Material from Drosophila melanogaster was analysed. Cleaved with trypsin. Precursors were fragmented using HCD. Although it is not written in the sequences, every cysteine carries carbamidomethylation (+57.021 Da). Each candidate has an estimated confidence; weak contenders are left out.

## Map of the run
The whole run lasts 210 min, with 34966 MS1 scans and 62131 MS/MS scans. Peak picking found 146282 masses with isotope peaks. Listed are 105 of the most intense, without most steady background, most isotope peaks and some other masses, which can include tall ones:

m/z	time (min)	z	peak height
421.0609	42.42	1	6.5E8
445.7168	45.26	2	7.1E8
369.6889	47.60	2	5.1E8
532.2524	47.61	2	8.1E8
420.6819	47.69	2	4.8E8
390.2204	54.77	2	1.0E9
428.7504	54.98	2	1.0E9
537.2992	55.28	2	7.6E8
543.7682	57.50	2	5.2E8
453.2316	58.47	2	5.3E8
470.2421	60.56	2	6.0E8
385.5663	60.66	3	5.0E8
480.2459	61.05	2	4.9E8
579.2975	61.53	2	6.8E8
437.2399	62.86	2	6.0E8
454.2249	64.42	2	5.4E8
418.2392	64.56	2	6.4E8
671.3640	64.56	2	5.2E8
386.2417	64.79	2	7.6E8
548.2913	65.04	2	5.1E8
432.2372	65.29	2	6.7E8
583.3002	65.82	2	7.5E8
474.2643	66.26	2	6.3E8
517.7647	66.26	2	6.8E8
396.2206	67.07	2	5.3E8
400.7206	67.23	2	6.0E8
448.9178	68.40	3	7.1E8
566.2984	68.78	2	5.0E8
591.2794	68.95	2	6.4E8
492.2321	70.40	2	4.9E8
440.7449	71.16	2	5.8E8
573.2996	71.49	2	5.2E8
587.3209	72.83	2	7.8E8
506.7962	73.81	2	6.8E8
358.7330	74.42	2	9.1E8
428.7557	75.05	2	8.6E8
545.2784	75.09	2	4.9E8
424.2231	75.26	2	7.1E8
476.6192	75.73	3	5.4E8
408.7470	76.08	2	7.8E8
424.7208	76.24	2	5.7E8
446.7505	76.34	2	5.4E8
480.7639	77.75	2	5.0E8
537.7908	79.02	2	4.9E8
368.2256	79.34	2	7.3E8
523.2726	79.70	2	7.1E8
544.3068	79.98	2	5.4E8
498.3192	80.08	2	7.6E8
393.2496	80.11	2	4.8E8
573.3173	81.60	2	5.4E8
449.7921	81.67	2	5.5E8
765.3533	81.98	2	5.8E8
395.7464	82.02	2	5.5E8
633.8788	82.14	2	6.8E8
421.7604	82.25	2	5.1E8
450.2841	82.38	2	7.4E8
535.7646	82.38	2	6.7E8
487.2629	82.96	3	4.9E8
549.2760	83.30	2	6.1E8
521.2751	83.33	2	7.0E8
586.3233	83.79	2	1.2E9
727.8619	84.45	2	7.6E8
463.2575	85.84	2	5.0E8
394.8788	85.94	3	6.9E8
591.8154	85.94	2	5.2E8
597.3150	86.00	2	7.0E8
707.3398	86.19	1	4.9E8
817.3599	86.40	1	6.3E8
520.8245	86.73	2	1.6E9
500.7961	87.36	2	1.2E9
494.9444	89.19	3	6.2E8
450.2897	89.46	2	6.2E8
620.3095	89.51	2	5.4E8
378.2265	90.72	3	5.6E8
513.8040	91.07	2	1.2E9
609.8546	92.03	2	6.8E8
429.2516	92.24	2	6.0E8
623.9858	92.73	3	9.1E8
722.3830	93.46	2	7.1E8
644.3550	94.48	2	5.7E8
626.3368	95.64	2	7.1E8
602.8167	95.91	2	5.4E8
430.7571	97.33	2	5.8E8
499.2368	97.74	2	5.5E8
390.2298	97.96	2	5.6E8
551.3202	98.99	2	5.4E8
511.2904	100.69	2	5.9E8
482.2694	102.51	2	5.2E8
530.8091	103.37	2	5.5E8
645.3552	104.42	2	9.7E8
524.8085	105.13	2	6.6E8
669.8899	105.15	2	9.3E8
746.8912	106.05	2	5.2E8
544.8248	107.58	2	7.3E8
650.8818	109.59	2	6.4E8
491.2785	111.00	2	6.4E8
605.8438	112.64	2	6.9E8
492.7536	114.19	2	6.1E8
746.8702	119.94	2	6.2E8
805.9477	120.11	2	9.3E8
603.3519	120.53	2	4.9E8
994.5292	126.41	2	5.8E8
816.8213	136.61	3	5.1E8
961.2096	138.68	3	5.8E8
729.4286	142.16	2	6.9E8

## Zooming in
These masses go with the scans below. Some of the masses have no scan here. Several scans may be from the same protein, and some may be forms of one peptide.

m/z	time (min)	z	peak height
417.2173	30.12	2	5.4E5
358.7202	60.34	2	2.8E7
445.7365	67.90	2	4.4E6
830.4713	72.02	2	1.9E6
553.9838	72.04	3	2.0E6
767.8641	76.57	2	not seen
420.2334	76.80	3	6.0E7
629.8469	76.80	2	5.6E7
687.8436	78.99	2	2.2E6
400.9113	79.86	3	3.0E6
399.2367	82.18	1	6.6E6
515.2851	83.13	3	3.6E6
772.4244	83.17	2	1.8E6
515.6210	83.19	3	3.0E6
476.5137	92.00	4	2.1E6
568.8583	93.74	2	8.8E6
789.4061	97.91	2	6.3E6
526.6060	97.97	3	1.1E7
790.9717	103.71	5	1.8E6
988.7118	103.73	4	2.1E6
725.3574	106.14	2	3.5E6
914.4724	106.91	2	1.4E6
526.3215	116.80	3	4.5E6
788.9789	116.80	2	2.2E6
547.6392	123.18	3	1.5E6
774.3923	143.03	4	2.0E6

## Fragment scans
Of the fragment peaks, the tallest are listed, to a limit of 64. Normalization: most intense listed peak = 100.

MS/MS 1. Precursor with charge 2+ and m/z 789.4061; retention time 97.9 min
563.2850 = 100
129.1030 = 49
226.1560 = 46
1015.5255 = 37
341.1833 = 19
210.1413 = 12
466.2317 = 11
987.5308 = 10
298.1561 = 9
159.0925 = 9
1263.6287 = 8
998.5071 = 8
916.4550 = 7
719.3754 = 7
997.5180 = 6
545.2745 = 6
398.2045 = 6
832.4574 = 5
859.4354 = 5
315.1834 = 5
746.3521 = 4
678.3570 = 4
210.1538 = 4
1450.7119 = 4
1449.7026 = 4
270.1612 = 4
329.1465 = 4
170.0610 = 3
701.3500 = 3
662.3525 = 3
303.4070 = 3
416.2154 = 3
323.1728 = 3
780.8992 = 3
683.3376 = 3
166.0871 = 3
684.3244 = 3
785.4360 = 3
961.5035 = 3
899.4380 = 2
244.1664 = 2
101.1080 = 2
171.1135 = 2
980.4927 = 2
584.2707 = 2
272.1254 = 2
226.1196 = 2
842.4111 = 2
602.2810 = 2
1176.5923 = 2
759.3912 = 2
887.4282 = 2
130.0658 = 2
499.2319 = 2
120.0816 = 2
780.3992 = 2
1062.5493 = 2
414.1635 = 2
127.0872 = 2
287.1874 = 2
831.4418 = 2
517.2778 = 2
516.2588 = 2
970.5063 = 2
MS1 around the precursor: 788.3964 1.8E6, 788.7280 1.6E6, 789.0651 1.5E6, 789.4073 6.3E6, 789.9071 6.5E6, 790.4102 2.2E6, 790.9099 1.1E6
Marked peaks:
166.09  y1+
466.23  y4+
563.29  y5+
662.35  y6+
719.38  y7+
832.46  y8+
961.50  y9+
1062.55  y10+
1176.59  y11+
1263.63  y12+
1449.70  y13+
315.18  b2+
516.26  b4+
746.35  b6+
859.44  b7+
916.46  b8+
1015.53  b9+
678.36  b12++
545.27  y5-H2O+
298.16  b2-NH3+
499.23  b4-NH3+
842.41  b7-NH3+
899.44  b8-NH3+
997.52  b9-H2O+
998.51  b9-NH3+
101.11  a1+
287.19  a2+
831.44  a7+
987.53  a9+
780.40  prec-H2O++
780.90  prec-NH3++
171.11  internal LG
226.16  internal PK
341.18  internal PKD
398.20  internal PKDG
120.08  imm(F)
159.09  imm(W)
1450.71  y13+ 13C
Candidate peptides:
* KWSNTELGVPKDGF, probability 0.99
Source protein: GEO11417p1 (ND-AGGG, Q7PL91)

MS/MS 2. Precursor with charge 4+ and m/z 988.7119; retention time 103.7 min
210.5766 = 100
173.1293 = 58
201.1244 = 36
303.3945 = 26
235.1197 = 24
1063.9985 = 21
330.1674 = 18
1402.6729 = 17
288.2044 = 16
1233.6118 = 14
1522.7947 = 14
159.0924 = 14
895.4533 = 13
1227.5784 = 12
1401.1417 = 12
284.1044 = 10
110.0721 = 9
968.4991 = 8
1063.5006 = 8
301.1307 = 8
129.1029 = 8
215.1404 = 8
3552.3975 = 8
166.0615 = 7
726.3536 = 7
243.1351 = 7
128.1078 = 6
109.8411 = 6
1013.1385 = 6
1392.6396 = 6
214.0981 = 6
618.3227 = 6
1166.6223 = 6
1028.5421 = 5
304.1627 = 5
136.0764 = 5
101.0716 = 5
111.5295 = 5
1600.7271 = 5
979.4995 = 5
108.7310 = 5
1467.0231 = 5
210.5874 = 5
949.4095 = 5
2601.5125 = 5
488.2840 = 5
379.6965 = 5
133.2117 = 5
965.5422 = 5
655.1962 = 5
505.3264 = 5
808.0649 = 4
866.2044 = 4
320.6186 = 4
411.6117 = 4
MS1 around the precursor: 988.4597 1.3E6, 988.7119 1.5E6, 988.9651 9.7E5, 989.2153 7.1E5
Marked peaks:
304.16  y2+
726.35  y6+
968.50  y8+
1227.58  y11+
1401.14  y24++
201.12  b2+
330.17  b3+
1392.64  y24-NH3++
173.13  a2+
101.07  imm(Q)
110.07  imm(H)
136.08  imm(Y)
Candidate peptides:
* TVELEEVDPHPQYTYSYDVQDTLSGDNKGHVEER selected as M+2, probability 0.60
Source protein: Ccp84Ae (Ccp84Ae, O97062), if the peptide is right

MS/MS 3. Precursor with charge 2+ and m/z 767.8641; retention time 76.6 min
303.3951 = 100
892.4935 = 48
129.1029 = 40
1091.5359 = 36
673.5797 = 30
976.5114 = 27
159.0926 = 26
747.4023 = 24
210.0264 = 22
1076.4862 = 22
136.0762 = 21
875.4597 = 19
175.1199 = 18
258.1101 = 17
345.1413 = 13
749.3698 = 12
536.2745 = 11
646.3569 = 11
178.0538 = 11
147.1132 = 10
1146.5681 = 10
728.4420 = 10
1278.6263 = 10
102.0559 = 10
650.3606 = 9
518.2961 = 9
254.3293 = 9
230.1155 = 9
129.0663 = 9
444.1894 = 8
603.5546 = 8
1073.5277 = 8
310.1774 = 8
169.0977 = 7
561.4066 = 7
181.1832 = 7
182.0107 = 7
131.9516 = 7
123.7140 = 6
Marked peaks:
175.12  y1+
518.30  y4+
646.36  y5+
747.40  y6+
875.46  y7+
976.51  y8+
1091.54  y9+
129.07  b2+
258.11  b3+
444.19  b4+
1073.53  y9-H2O+
230.12  a3+
345.14  internal DTQ
102.06  imm(E)
159.09  imm(W)
Candidate peptides:
* AGEWDTQTQTEIR, probability 0.99
Source protein: Phenoloxidase-activating factor 2 (Sph35, Q86PE8)

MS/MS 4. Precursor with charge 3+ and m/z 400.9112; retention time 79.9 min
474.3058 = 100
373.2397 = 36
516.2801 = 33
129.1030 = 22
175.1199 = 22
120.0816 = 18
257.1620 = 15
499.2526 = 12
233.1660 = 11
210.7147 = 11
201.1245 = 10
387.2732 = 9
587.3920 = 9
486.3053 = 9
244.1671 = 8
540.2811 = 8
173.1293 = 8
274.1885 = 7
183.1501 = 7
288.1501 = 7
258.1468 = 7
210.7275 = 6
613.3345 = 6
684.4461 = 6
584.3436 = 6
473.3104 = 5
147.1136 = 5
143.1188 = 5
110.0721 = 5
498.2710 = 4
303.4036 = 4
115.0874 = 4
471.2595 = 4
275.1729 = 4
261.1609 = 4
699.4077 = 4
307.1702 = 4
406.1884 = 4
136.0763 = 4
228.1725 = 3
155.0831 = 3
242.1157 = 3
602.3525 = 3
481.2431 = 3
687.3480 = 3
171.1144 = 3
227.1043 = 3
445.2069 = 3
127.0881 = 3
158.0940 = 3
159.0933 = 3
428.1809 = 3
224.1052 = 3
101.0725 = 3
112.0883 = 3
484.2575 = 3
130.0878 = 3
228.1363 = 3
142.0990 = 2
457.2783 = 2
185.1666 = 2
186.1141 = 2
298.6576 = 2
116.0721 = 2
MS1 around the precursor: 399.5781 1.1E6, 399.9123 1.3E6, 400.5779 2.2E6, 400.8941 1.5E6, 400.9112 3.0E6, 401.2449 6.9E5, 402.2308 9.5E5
Marked peaks:
175.12  y1+
274.19  y2+
387.27  y3+
474.31  y4+
587.39  y5+
684.45  y6+
228.17  b2+
516.28  b5+
613.33  b6+
307.17  b6++
158.09  y1-NH3+
257.16  y2-NH3+
457.28  y4-NH3+
498.27  b5-H2O+
499.25  b5-NH3+
298.66  b6-NH3++
173.13  internal LS-CO
201.12  internal LS
112.09  imm(R-NH3)
Candidate peptides:
* VKSSNPLSIVR selected as M+1, probability 0.98
Source protein: GEO13367p1 (Tom6, Q6IGW6)

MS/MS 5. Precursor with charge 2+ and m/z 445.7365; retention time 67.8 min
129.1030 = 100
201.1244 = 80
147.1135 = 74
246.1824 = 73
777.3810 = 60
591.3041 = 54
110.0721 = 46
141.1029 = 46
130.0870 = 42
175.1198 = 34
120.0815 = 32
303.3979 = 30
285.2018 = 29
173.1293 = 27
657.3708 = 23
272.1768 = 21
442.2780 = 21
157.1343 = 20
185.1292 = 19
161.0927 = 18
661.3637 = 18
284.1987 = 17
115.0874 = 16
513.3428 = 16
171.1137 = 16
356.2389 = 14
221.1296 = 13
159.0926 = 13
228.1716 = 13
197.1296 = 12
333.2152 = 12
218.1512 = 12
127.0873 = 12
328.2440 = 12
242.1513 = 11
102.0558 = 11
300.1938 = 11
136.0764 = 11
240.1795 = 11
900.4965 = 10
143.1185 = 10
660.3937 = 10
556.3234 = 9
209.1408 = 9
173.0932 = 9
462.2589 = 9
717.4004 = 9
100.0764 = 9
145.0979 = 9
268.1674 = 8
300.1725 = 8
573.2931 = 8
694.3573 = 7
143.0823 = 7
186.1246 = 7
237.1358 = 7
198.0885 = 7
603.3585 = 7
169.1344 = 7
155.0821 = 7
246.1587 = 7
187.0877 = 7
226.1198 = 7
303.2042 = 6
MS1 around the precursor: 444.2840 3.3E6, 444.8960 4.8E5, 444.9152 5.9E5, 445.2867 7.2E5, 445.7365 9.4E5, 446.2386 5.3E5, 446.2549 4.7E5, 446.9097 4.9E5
Marked peaks:
147.11  y1+
246.18  y2+
333.22  y3+
462.26  y4+
591.30  y5+
777.38  y6+
300.17  b2+
129.10  y1-H2O+
130.09  y1-NH3+
228.17  y2-H2O+
573.29  y5-H2O+
272.18  a2+
102.06  imm(E)
159.09  imm(W)
Candidate peptides:
* IWEESVK, probability 0.95
Source protein: LD11952p (CG7675-RB, D0IQ98)

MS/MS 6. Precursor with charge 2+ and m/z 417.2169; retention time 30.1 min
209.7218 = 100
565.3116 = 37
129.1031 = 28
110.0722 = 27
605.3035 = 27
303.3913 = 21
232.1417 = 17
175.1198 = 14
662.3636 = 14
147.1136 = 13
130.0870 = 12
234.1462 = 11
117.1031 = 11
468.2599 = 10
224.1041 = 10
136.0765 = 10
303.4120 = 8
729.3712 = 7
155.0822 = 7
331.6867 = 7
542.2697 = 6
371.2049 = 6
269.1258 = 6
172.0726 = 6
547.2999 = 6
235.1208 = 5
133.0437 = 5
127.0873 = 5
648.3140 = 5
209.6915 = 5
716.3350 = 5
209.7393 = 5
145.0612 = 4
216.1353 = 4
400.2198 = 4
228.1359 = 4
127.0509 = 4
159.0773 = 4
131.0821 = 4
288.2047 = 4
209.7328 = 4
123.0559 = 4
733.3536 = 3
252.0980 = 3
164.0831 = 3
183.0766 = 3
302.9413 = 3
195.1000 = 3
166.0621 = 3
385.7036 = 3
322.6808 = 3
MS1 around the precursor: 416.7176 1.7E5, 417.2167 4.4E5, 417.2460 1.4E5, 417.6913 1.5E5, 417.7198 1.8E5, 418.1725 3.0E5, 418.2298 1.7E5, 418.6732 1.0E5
Marked peaks:
147.11  y1+
234.15  y2+
371.20  y3+
468.26  y4+
565.31  y5+
662.36  y6+
331.69  y6++
172.07  b2+
269.13  b3+
129.10  y1-H2O+
130.09  y1-NH3+
216.14  y2-H2O+
547.30  y5-H2O+
322.68  y6-H2O++
252.10  b3-NH3+
110.07  imm(H)
Candidate peptides:
* NGPPPHSK, probability 0.90
Source protein: GEO11417p1 (ND-AGGG, Q7PL91)

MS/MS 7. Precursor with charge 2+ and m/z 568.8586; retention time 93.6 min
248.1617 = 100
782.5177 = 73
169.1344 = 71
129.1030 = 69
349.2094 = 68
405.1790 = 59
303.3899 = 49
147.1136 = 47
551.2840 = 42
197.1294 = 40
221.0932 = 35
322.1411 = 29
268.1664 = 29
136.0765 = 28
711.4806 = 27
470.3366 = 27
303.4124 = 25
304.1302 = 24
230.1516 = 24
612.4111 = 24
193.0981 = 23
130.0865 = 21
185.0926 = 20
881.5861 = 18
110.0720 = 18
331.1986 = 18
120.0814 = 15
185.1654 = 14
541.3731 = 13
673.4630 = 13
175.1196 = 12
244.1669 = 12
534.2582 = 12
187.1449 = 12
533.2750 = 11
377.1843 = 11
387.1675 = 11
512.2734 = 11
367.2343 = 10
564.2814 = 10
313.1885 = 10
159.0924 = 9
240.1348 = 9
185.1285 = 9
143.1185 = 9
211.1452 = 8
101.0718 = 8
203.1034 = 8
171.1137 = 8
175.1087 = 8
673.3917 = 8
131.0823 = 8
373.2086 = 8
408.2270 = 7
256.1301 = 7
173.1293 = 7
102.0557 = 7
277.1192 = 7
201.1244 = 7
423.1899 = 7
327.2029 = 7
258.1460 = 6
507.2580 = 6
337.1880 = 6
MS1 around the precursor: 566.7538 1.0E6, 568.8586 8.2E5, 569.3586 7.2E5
Marked peaks:
147.11  y1+
470.34  y4+
541.37  y5+
612.41  y6+
711.48  y7+
782.52  y8+
881.59  y9+
256.13  b3+
129.10  y1-H2O+
130.09  y1-NH3+
337.19  b4-H2O+
408.23  b5-H2O+
131.08  a2+
240.13  internal AAP
268.17  internal APV
313.19  internal AVAA
367.23  internal PVAV
Candidate peptides:
* SAPVAVAAPLIK, probability 0.99
Source protein: Ccp84Ae (Ccp84Ae, O97062)

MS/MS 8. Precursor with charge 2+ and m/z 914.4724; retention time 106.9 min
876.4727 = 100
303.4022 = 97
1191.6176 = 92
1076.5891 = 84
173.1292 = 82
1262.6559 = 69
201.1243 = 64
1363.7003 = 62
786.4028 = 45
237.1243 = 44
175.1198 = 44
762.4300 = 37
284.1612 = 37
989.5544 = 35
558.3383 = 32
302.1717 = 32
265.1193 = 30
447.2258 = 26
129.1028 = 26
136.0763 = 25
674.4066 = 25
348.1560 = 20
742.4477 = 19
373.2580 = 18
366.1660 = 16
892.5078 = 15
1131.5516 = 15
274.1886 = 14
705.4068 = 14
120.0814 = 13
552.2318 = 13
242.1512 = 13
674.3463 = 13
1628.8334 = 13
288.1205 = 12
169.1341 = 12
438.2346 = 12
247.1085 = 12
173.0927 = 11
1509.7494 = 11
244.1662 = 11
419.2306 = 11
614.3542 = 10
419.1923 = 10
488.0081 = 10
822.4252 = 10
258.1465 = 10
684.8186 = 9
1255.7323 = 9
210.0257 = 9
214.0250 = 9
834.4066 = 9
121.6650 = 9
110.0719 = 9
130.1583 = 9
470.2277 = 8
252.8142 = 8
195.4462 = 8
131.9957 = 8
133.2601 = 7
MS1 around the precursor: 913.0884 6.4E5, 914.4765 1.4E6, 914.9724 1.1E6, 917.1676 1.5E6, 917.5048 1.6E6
Marked peaks:
175.12  y1+
274.19  y2+
373.26  y3+
558.34  y5+
705.41  y6+
762.43  y7+
876.47  y8+
989.55  y9+
1076.59  y10+
1191.62  y11+
1262.66  y12+
1363.70  y13+
201.12  b2+
302.17  b3+
1509.75  y14-NH3+
284.16  b3-H2O+
447.23  b4-H2O+
173.13  a2+
173.09  internal TA
237.12  internal TY-CO
247.11  internal TY-H2O
265.12  internal TY
288.12  internal TAD
348.16  internal TYT-H2O
366.17  internal TYT
120.08  imm(F)
136.08  imm(Y)
Candidate peptides:
* TVTYTADSINGFNAVVR, probability 0.99
Source protein: Ccp84Ae (Ccp84Ae, O97062)

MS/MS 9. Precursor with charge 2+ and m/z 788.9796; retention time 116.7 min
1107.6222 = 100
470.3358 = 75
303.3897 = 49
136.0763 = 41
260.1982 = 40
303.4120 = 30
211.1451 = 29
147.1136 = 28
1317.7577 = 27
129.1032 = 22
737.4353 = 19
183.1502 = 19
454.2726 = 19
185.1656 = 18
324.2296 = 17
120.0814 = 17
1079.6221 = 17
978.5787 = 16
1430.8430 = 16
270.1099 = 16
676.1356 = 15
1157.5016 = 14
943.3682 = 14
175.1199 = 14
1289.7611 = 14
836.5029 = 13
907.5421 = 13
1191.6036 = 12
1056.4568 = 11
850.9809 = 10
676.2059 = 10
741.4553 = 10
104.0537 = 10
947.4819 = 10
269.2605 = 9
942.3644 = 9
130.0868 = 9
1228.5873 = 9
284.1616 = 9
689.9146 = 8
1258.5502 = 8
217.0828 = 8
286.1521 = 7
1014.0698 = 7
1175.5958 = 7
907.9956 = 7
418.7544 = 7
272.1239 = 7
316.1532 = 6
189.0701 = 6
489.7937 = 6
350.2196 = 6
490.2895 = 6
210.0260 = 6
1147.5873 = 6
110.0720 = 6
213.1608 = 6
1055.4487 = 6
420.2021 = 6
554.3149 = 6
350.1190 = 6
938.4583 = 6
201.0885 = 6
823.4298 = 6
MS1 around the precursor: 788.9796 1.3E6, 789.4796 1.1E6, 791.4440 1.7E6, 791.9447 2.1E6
Marked peaks:
147.11  y1+
260.20  y2+
470.34  y4+
741.46  y7+
286.15  b2+
737.44  b7+
836.50  b8+
418.75  b8++
907.54  b9+
454.27  b9++
978.58  b10+
489.79  b10++
1107.62  b11+
554.31  b11++
1317.76  b13+
1430.84  b14+
129.10  y1-H2O+
130.09  y1-NH3+
1079.62  a11+
1289.76  a13+
183.15  internal PL-CO
201.09  internal AE
211.15  internal PL
272.12  internal AAE
324.23  internal PLL
Candidate peptides:
* REPLAAVVAAEPLLK, probability 0.99
Source protein: Ccp84Ae (Ccp84Ae, O97062)

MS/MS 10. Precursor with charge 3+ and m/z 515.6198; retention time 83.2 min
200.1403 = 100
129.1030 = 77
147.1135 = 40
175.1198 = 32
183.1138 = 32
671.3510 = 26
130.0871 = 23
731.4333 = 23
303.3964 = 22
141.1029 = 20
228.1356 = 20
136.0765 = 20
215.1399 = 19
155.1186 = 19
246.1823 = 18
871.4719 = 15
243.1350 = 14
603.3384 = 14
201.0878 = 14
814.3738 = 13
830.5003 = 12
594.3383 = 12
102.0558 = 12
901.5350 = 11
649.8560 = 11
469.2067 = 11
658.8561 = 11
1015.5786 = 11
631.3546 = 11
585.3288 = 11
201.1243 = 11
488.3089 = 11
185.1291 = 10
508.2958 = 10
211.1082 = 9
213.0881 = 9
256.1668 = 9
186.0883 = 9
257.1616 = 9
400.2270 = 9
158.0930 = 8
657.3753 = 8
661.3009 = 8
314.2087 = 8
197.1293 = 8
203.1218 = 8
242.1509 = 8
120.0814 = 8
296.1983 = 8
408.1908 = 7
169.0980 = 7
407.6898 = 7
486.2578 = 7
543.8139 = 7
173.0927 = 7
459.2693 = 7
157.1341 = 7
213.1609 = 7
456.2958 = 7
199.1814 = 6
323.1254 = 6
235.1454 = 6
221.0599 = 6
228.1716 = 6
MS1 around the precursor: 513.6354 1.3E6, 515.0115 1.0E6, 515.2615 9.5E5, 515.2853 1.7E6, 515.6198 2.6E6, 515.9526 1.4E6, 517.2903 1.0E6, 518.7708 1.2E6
Marked peaks:
147.11  y1+
246.18  y2+
488.31  y4+
603.34  y5+
731.43  y6+
830.50  y7+
901.54  y8+
1015.58  y9+
508.30  y9++
543.81  y10++
594.34  y11++
658.86  y12++
228.14  b2+
129.10  y1-H2O+
130.09  y1-NH3+
228.17  y2-H2O+
585.33  y5-H2O+
649.86  y12-H2O++
211.11  b2-NH3+
200.14  a2+
486.26  internal KDEI
102.06  imm(E)
Candidate peptides:
* NLETANAVKDEIVK selected as M+1, probability 0.99
Source protein: LD11952p (CG7675-RB, D0IQ98)

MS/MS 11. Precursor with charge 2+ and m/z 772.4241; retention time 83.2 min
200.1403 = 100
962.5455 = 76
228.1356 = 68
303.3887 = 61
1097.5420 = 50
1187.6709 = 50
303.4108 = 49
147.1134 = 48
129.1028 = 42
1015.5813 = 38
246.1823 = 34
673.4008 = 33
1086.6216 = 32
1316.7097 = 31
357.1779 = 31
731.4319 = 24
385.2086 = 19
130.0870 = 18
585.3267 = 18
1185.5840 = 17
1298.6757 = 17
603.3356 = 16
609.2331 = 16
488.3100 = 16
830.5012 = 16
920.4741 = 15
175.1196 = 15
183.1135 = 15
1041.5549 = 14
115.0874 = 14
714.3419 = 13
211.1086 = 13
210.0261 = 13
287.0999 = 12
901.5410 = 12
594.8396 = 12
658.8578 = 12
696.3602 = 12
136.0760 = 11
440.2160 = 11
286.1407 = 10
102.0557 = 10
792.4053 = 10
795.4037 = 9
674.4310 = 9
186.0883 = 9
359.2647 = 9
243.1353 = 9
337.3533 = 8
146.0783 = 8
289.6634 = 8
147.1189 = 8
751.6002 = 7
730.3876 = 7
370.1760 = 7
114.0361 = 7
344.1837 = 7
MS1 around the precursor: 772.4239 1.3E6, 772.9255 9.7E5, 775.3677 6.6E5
Marked peaks:
147.11  y1+
246.18  y2+
359.26  y3+
488.31  y4+
603.34  y5+
731.43  y6+
830.50  y7+
901.54  y8+
1015.58  y9+
1086.62  y10+
1187.67  y11+
1316.71  y12+
658.86  y12++
228.14  b2+
357.18  b3+
714.34  b7+
1185.58  b11+
1298.68  b12+
129.10  y1-H2O+
130.09  y1-NH3+
585.33  y5-H2O+
211.11  b2-NH3+
440.22  b4-H2O+
795.40  b8-H2O+
200.14  a2+
186.09  internal AN
243.14  internal LE
344.18  internal LET
102.06  imm(E)
Candidate peptides:
* NLETANAVKDEIVK, probability 0.99
Source protein: LD11952p (CG7675-RB, D0IQ98)

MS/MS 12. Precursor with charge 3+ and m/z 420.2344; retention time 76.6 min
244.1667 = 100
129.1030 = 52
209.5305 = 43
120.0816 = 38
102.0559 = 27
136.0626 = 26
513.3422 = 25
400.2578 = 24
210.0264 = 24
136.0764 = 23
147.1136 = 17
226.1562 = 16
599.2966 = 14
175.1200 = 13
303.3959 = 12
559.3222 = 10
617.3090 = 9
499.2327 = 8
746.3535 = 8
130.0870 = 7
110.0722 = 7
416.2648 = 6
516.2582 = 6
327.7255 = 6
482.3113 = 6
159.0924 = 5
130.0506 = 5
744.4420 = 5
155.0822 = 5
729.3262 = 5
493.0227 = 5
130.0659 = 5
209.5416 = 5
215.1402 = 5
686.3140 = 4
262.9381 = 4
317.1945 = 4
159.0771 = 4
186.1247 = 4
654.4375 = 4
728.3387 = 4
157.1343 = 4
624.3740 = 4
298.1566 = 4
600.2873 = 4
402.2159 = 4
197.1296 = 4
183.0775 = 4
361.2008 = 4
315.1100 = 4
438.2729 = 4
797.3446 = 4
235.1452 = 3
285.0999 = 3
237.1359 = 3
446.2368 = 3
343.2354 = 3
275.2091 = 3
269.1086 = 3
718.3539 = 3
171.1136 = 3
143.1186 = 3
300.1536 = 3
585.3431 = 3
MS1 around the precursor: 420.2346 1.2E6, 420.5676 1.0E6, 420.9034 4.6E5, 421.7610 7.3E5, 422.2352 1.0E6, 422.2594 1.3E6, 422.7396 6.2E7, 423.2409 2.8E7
Compared with scan 1, the neutral mass is about 319.12 Da lighter. Recurring here: that scan's b4+ and b6+. Moved by the same mass: that scan's y4+ to 147.11 (y1+ here), y5+ to 244.17 (y2+ here), y6+ to 343.24 (y3+ here), y7+ to 400.26 (y4+ here), y8+ to 513.34 (y5+ here).
Marked peaks:
147.11  y1+
244.17  y2+
343.24  y3+
400.26  y4+
513.34  y5+
402.22  b3+
516.26  b4+
617.31  b5+
746.35  b6+
129.10  y1-H2O+
130.09  y1-NH3+
226.16  y2-H2O+
624.37  y6-H2O+
298.16  b2-NH3+
499.23  b4-NH3+
599.30  b5-H2O+
300.15  b5-H2O++
728.34  b6-H2O+
729.33  b6-NH3+
718.35  a6+
102.06  imm(E)
159.09  imm(W)
Candidate peptides:
* KWSNTELGVPK, probability 0.99
Source protein: GEO11417p1 (ND-AGGG, Q7PL91)

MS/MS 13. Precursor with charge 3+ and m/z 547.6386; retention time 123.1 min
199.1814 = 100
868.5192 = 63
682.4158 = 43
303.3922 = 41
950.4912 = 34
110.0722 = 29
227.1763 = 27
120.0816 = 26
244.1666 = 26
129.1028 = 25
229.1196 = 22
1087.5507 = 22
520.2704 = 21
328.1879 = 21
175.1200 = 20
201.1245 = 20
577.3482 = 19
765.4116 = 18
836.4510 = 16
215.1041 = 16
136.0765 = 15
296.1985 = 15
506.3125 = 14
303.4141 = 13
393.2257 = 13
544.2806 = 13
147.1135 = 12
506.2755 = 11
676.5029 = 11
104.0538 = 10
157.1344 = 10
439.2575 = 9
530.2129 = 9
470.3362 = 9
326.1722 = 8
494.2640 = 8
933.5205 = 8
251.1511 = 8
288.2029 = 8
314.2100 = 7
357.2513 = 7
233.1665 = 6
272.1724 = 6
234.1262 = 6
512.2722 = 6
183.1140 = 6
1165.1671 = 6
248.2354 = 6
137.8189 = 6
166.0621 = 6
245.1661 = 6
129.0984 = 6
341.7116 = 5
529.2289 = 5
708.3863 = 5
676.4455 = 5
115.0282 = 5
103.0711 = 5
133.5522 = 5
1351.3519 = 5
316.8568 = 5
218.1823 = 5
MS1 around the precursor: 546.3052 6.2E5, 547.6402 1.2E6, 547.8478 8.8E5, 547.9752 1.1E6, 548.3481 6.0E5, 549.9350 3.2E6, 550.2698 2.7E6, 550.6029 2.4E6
Marked peaks:
175.12  y1+
393.23  y3+
506.31  y4+
577.35  y5+
708.39  y6+
765.41  y7+
836.45  y8+
950.49  y9+
1087.55  y10+
544.28  y10++
229.12  b2+
328.19  b3+
933.52  b9+
201.12  a2+
104.05  imm(M)
110.07  imm(H)
120.08  imm(F)
Candidate peptides:
* IDVLIHNAGMALAFR, probability 0.99
Source protein: LD11952p (CG7675-RB, D0IQ98)

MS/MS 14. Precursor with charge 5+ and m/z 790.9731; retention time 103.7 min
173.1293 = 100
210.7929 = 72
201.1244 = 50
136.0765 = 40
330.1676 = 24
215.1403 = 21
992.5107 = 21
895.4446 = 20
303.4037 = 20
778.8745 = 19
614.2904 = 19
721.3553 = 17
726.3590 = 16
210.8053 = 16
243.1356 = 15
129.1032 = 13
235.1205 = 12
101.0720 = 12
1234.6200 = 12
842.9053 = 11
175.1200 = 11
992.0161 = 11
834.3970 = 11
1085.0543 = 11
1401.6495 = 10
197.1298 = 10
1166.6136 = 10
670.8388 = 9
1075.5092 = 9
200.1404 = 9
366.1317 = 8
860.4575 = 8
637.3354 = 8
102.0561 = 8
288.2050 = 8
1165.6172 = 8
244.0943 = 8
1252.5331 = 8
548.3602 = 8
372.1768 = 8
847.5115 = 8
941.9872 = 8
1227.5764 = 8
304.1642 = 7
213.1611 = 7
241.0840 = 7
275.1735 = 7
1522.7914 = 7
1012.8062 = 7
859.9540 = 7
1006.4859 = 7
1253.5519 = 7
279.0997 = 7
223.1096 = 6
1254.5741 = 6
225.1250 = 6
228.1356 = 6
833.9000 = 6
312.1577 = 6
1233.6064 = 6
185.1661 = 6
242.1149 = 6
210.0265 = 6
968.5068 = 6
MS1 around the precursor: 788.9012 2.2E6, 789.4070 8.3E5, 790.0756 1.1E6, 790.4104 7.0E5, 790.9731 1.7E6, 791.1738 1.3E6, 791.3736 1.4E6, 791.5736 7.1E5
Marked peaks:
175.12  y1+
304.16  y2+
726.36  y6+
968.51  y8+
1227.58  y11+
614.29  y11++
670.84  y12++
721.36  y13++
778.87  y14++
842.91  y15++
201.12  b2+
330.17  b3+
1075.51  b28+++
833.90  y15-H2O++
834.40  y15-NH3++
312.16  b3-H2O+
173.13  a2+
197.13  internal TL-H2O
200.14  internal VQ-CO
215.14  internal TL
225.13  internal EL-H2O
228.14  internal VQ
235.12  internal PH
243.14  internal EL
244.09  internal QD
279.10  internal YD
366.13  internal SYD
372.18  internal ELE
101.07  imm(Q)
102.06  imm(E)
136.08  imm(Y)
Candidate peptides:
* TVELEEVDPHPQYTYSYDVQDTLSGDNKGHVEER selected as M+1, probability 0.85
Source protein: Ccp84Ae (Ccp84Ae, O97062)

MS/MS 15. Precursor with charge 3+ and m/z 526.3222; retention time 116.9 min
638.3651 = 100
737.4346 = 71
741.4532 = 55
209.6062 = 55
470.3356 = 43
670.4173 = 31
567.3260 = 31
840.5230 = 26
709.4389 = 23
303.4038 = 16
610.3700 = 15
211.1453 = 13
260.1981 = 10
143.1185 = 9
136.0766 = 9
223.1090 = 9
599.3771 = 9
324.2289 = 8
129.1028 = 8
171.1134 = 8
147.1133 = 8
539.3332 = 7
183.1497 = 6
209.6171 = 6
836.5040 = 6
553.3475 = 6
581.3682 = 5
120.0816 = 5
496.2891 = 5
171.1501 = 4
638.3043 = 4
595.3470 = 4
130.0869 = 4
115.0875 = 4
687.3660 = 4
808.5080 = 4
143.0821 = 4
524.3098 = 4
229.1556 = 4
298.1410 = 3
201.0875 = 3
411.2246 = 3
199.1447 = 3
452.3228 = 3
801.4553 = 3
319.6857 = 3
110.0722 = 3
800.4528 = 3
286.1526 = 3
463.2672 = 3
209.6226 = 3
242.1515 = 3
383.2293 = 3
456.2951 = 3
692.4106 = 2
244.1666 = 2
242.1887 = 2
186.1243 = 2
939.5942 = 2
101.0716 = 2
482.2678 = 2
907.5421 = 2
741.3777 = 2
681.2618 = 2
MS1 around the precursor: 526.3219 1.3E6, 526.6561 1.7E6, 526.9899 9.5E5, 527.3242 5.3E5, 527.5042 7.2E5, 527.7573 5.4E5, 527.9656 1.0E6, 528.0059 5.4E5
Same neutral mass as scan 9, in a different charge state and at about the same time. Shared peaks include that scan's b2+, b7+, b8+, b9+, y1+, y2+, y4+ and y7+.
Marked peaks:
147.11  y1+
260.20  y2+
470.34  y4+
599.38  y5+
670.42  y6+
741.45  y7+
840.52  y8+
939.59  y9+
286.15  b2+
496.29  b4+
567.33  b5+
638.37  b6+
319.69  b6++
737.43  b7+
836.50  b8+
907.54  b9+
129.10  y1-H2O+
130.09  y1-NH3+
242.19  y2-H2O+
452.32  y4-H2O+
581.37  y5-H2O+
539.33  a5+
610.37  a6+
709.44  a7+
808.51  a8+
115.09  internal AA-CO
143.08  internal AA
143.12  internal AV-CO
171.11  internal AV
171.15  internal VV-CO
183.15  internal PL-CO
199.14  internal VV
201.09  internal AE
211.15  internal PL
242.15  internal AAV
298.14  internal AEP
324.23  internal PLL
411.22  internal EPLA
Candidate peptides:
* REPLAAVVAAEPLLK, probability 0.99
Source protein: Ccp84Ae (Ccp84Ae, O97062)

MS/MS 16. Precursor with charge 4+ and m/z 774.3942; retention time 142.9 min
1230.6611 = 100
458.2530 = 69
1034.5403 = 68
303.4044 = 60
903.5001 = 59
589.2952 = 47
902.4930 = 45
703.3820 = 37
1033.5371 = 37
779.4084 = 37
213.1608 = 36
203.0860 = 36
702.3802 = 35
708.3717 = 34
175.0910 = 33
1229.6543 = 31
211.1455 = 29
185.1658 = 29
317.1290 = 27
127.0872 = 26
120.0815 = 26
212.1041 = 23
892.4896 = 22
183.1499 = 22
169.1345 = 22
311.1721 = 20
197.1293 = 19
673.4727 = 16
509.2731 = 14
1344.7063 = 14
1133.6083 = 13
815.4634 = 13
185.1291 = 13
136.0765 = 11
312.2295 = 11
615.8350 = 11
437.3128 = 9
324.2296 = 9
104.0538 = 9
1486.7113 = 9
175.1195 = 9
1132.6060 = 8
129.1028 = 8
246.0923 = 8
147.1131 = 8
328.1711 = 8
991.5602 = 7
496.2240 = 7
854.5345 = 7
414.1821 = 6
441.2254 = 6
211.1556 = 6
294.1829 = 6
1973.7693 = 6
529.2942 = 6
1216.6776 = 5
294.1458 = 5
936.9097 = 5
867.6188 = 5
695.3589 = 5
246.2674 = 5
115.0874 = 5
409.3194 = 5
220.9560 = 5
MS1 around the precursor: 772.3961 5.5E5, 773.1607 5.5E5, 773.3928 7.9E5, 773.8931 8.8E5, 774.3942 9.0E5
Marked peaks: nothing assigned
Candidate peptides: none found

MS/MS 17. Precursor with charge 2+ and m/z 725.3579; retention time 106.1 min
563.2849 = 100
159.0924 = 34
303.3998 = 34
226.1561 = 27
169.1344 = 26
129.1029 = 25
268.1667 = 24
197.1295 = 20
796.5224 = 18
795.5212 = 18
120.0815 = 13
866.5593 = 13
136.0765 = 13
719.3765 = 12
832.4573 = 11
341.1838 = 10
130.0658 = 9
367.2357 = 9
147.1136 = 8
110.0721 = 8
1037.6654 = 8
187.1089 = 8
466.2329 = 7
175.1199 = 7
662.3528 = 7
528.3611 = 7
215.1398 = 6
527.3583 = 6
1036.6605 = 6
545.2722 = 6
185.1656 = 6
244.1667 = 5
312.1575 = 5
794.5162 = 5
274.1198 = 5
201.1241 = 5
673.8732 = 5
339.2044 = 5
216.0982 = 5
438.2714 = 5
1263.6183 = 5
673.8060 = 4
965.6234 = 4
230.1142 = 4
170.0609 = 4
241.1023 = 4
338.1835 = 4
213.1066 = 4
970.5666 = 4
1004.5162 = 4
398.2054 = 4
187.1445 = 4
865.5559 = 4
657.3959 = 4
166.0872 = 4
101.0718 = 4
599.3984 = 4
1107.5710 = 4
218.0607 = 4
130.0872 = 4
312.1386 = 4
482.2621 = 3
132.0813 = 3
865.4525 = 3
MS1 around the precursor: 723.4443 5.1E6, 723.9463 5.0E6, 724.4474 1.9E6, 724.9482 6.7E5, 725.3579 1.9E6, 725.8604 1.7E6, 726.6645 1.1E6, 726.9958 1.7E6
Relative to scan 1, the neutral mass is about 128.10 Da lighter. The peaks in common include scan 1's y1+, y4+, y5+, y6+, y7+, y8+ and y12+.
Marked peaks:
166.09  y1+
466.23  y4+
563.28  y5+
662.35  y6+
719.38  y7+
832.46  y8+
1263.62  y12+
274.12  b2+
545.27  y5-H2O+
341.18  internal PKD
367.24  internal LGVP
398.21  internal PKDG
120.08  imm(F)
159.09  imm(W)
Candidate peptides:
* WSNTELGVPKDGF, probability 0.99
Source protein: GEO11417p1 (ND-AGGG, Q7PL91)

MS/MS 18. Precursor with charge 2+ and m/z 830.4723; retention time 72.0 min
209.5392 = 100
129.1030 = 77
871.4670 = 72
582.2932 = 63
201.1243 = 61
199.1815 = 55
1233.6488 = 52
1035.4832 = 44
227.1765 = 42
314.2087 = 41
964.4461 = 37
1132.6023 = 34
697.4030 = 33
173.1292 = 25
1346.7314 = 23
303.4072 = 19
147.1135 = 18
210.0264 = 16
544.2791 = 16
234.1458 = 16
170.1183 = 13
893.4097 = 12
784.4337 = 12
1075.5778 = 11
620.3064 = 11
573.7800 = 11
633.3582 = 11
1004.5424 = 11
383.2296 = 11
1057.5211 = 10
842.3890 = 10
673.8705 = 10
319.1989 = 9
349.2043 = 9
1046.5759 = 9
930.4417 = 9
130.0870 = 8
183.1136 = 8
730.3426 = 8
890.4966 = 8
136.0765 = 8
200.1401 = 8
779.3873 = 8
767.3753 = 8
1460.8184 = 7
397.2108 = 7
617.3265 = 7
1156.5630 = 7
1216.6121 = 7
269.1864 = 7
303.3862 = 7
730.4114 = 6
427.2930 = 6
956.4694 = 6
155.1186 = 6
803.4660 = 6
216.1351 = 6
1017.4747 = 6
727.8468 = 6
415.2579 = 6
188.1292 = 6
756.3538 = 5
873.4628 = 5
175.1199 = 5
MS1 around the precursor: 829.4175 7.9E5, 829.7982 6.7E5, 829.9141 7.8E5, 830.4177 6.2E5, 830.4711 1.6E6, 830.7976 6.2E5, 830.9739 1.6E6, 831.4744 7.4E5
Marked peaks:
147.11  y1+
319.20  y3+
633.36  y6+
803.47  y8+
890.50  y9+
1004.54  y10+
1075.58  y11+
1132.60  y12+
1233.65  y13+
617.33  y13++
1346.73  y14+
673.87  y14++
730.41  y15++
201.12  b2+
314.21  b3+
427.29  b4+
129.10  y1-H2O+
130.09  y1-NH3+
200.14  y2-H2O+
873.46  y9-NH3+
1216.61  y13-NH3+
183.11  b2-H2O+
173.13  a2+
Candidate peptides:
* TVIITGANSGIGKETAK, probability 0.99
Source protein: LD11952p (CG7675-RB, D0IQ98)

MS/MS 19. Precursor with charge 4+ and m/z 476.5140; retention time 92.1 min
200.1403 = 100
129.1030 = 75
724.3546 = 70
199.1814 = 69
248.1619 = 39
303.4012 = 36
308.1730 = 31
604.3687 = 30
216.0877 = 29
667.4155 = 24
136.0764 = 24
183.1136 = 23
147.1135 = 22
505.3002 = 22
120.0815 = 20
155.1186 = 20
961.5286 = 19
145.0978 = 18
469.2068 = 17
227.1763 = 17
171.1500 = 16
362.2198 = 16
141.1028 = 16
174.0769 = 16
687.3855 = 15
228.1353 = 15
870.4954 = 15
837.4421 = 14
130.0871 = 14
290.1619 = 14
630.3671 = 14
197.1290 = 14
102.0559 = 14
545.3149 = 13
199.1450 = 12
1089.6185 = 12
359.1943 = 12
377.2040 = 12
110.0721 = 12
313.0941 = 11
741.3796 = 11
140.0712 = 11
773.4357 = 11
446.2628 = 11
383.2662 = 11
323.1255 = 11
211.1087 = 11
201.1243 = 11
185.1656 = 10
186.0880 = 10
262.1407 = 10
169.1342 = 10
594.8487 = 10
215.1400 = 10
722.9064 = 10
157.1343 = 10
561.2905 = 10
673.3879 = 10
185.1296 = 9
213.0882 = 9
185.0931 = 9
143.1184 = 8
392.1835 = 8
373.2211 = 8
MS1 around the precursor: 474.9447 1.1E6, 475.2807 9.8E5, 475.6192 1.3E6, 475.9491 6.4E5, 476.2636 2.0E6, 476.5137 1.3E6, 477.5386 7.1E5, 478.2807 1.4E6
Marked peaks:
147.11  y1+
248.16  y2+
377.20  y3+
505.30  y4+
604.37  y5+
961.53  y8+
1089.62  y9+
545.31  y9++
594.85  y10++
630.37  y11++
687.39  y12++
722.91  y13++
773.44  y14++
228.14  b2+
129.10  y1-H2O+
130.09  y1-NH3+
359.19  y3-H2O+
211.11  b2-NH3+
200.14  a2+
102.06  imm(E)
Candidate peptides:
* NLETANAVKDEIVKETK selected as M+1, probability 0.99
Source protein: LD11952p (CG7675-RB, D0IQ98)

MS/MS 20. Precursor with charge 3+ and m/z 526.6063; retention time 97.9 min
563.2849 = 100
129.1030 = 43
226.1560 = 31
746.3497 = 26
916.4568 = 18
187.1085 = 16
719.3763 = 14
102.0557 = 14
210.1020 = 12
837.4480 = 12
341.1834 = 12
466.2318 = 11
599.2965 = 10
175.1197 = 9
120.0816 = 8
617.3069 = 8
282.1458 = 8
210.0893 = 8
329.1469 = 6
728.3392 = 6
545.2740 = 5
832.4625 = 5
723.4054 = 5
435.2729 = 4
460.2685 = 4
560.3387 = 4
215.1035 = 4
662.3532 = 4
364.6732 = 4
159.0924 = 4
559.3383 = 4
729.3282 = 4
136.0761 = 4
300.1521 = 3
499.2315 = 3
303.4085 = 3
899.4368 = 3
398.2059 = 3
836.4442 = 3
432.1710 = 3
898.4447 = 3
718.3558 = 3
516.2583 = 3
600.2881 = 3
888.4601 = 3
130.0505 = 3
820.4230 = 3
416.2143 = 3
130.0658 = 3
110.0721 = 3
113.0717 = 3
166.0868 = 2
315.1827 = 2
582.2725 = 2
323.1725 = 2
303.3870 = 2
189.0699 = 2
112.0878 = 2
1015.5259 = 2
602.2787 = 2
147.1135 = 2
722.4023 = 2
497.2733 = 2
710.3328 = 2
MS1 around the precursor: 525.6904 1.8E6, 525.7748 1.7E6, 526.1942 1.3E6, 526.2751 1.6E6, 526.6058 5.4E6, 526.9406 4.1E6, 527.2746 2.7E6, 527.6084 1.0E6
Same neutral mass as scan 1, at another charge and at about the same time. Recurring here: that scan's b8+, b9+, y1+, y4+, y5+, y6+, y7+ and y8+.
Marked peaks:
166.09  y1+
466.23  y4+
563.28  y5+
282.15  y5++
662.35  y6+
719.38  y7+
832.46  y8+
315.18  b2+
516.26  b4+
617.31  b5+
746.35  b6+
916.46  b8+
1015.53  b9+
545.27  y5-H2O+
499.23  b4-NH3+
599.30  b5-H2O+
300.15  b5-H2O++
728.34  b6-H2O+
729.33  b6-NH3+
364.67  b6-H2O++
898.44  b8-H2O+
899.44  b8-NH3+
718.36  a6+
888.46  a8+
226.16  internal PK
341.18  internal PKD
398.21  internal PKDG
432.17  internal SNTE
102.06  imm(E)
120.08  imm(F)
159.09  imm(W)
Candidate peptides:
* KWSNTELGVPKDGF, probability 0.99
Source protein: GEO11417p1 (ND-AGGG, Q7PL91)

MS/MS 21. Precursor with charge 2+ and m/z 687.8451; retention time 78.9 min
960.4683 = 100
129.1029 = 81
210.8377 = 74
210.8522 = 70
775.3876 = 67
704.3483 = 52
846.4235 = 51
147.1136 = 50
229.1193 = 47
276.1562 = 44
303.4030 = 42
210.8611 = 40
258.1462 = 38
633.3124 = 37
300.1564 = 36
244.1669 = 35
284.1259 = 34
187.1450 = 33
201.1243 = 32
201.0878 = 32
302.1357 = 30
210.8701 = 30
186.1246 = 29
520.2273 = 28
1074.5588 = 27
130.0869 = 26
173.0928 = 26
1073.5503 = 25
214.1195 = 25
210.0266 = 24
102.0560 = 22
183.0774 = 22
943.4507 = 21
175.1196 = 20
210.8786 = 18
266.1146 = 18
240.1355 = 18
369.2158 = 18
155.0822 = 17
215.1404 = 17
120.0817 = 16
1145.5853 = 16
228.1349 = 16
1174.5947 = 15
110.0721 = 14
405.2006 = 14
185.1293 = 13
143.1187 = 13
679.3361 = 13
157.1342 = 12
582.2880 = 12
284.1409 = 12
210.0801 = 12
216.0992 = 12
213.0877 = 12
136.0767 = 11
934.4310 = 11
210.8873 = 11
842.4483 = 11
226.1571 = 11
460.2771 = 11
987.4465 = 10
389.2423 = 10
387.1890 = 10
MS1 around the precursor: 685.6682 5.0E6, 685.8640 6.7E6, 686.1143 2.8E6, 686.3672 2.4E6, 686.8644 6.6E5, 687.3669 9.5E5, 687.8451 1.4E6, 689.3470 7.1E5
Marked peaks:
147.11  y1+
276.16  y2+
405.20  y3+
520.23  y4+
633.31  y5+
704.35  y6+
775.39  y7+
846.42  y8+
960.47  y9+
1073.55  y10+
1174.59  y11+
201.09  b2+
302.14  b3+
129.10  y1-H2O+
130.09  y1-NH3+
258.15  y2-H2O+
387.19  y3-H2O+
183.08  b2-H2O+
284.13  b3-H2O+
582.29  b6-H2O+
102.06  a1+
173.09  a2+
679.34  prec-NH3++
157.13  internal AL-CO
185.13  internal AL
187.15  internal TL-CO
201.12  internal LD-CO
214.12  internal AAA
215.14  internal TL
228.13  internal LN
229.12  internal LD
300.16  internal ALD
1074.56  y10+ 13C
Candidate peptides:
* EATLNAAALDEEK, probability 0.99
Source protein: LD11952p (CG7675-RB, D0IQ98)

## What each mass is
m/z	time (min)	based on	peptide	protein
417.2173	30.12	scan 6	NGPPPHSK	ND-AGGG
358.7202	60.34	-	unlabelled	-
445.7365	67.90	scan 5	IWEESVK	LD11952p (D0IQ98)
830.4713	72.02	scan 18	TVIITGANSGIGKETAK	LD11952p (D0IQ98)
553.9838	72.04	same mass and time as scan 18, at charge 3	TVIITGANSGIGKETAK	LD11952p (D0IQ98)
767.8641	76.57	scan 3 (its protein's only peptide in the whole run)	AGEWDTQTQTEIR	Sph35 (rests on one peptide)
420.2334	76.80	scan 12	KWSNTELGVPK	ND-AGGG
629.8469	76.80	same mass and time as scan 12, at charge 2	KWSNTELGVPK	ND-AGGG
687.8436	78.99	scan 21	EATLNAAALDEEK	LD11952p (D0IQ98)
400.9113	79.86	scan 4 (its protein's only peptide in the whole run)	VKSSNPLSIVR selected as M+1	Tom6 (rests on one peptide)
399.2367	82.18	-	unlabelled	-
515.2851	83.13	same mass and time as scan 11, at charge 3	NLETANAVKDEIVK	LD11952p (D0IQ98)
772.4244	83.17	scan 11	NLETANAVKDEIVK	LD11952p (D0IQ98)
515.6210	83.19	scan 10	NLETANAVKDEIVK selected as M+1	LD11952p (D0IQ98)
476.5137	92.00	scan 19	NLETANAVKDEIVKETK selected as M+1	LD11952p (D0IQ98)
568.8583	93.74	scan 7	SAPVAVAAPLIK	Ccp84Ae
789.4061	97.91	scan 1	KWSNTELGVPKDGF	ND-AGGG
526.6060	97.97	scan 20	KWSNTELGVPKDGF	ND-AGGG
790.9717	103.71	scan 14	TVELEEVDPHPQYTYSYDVQDTLSGDNKGHVEER selected as M+1	Ccp84Ae
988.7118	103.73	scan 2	TVELEEVDPHPQYTYSYDVQDTLSGDNKGHVEER selected as M+2 (uncertain)	Ccp84Ae, if the peptide is right
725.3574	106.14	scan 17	WSNTELGVPKDGF	ND-AGGG
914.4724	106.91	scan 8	TVTYTADSINGFNAVVR	Ccp84Ae
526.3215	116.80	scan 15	REPLAAVVAAEPLLK	Ccp84Ae
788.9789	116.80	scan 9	REPLAAVVAAEPLLK	Ccp84Ae
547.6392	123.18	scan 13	IDVLIHNAGMALAFR	LD11952p (D0IQ98)
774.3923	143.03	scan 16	unlabelled	-

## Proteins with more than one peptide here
- Scans 1, 6, 12, 17 and 20: 4 peptides of GEO11417p1 (ND-AGGG, Q7PL91). These scans cover residues 35-42 and 81-94 of its 94 residues.
- Scans 5, 10, 11, 13, 18, 19 and 21: 6 peptides of LD11952p (CG7675-RB, D0IQ98). These scans cover residues 88-104, 119-135, 166-180, 337-349 and 353-359 of its 370 residues.
- Scans 7, 8, 9, 14 and 15: 4 peptides of Ccp84Ae (Ccp84Ae, O97062). These scans cover residues 39-72, 92-123 and 151-162 of its 208 residues. Scan 2 may belong here too.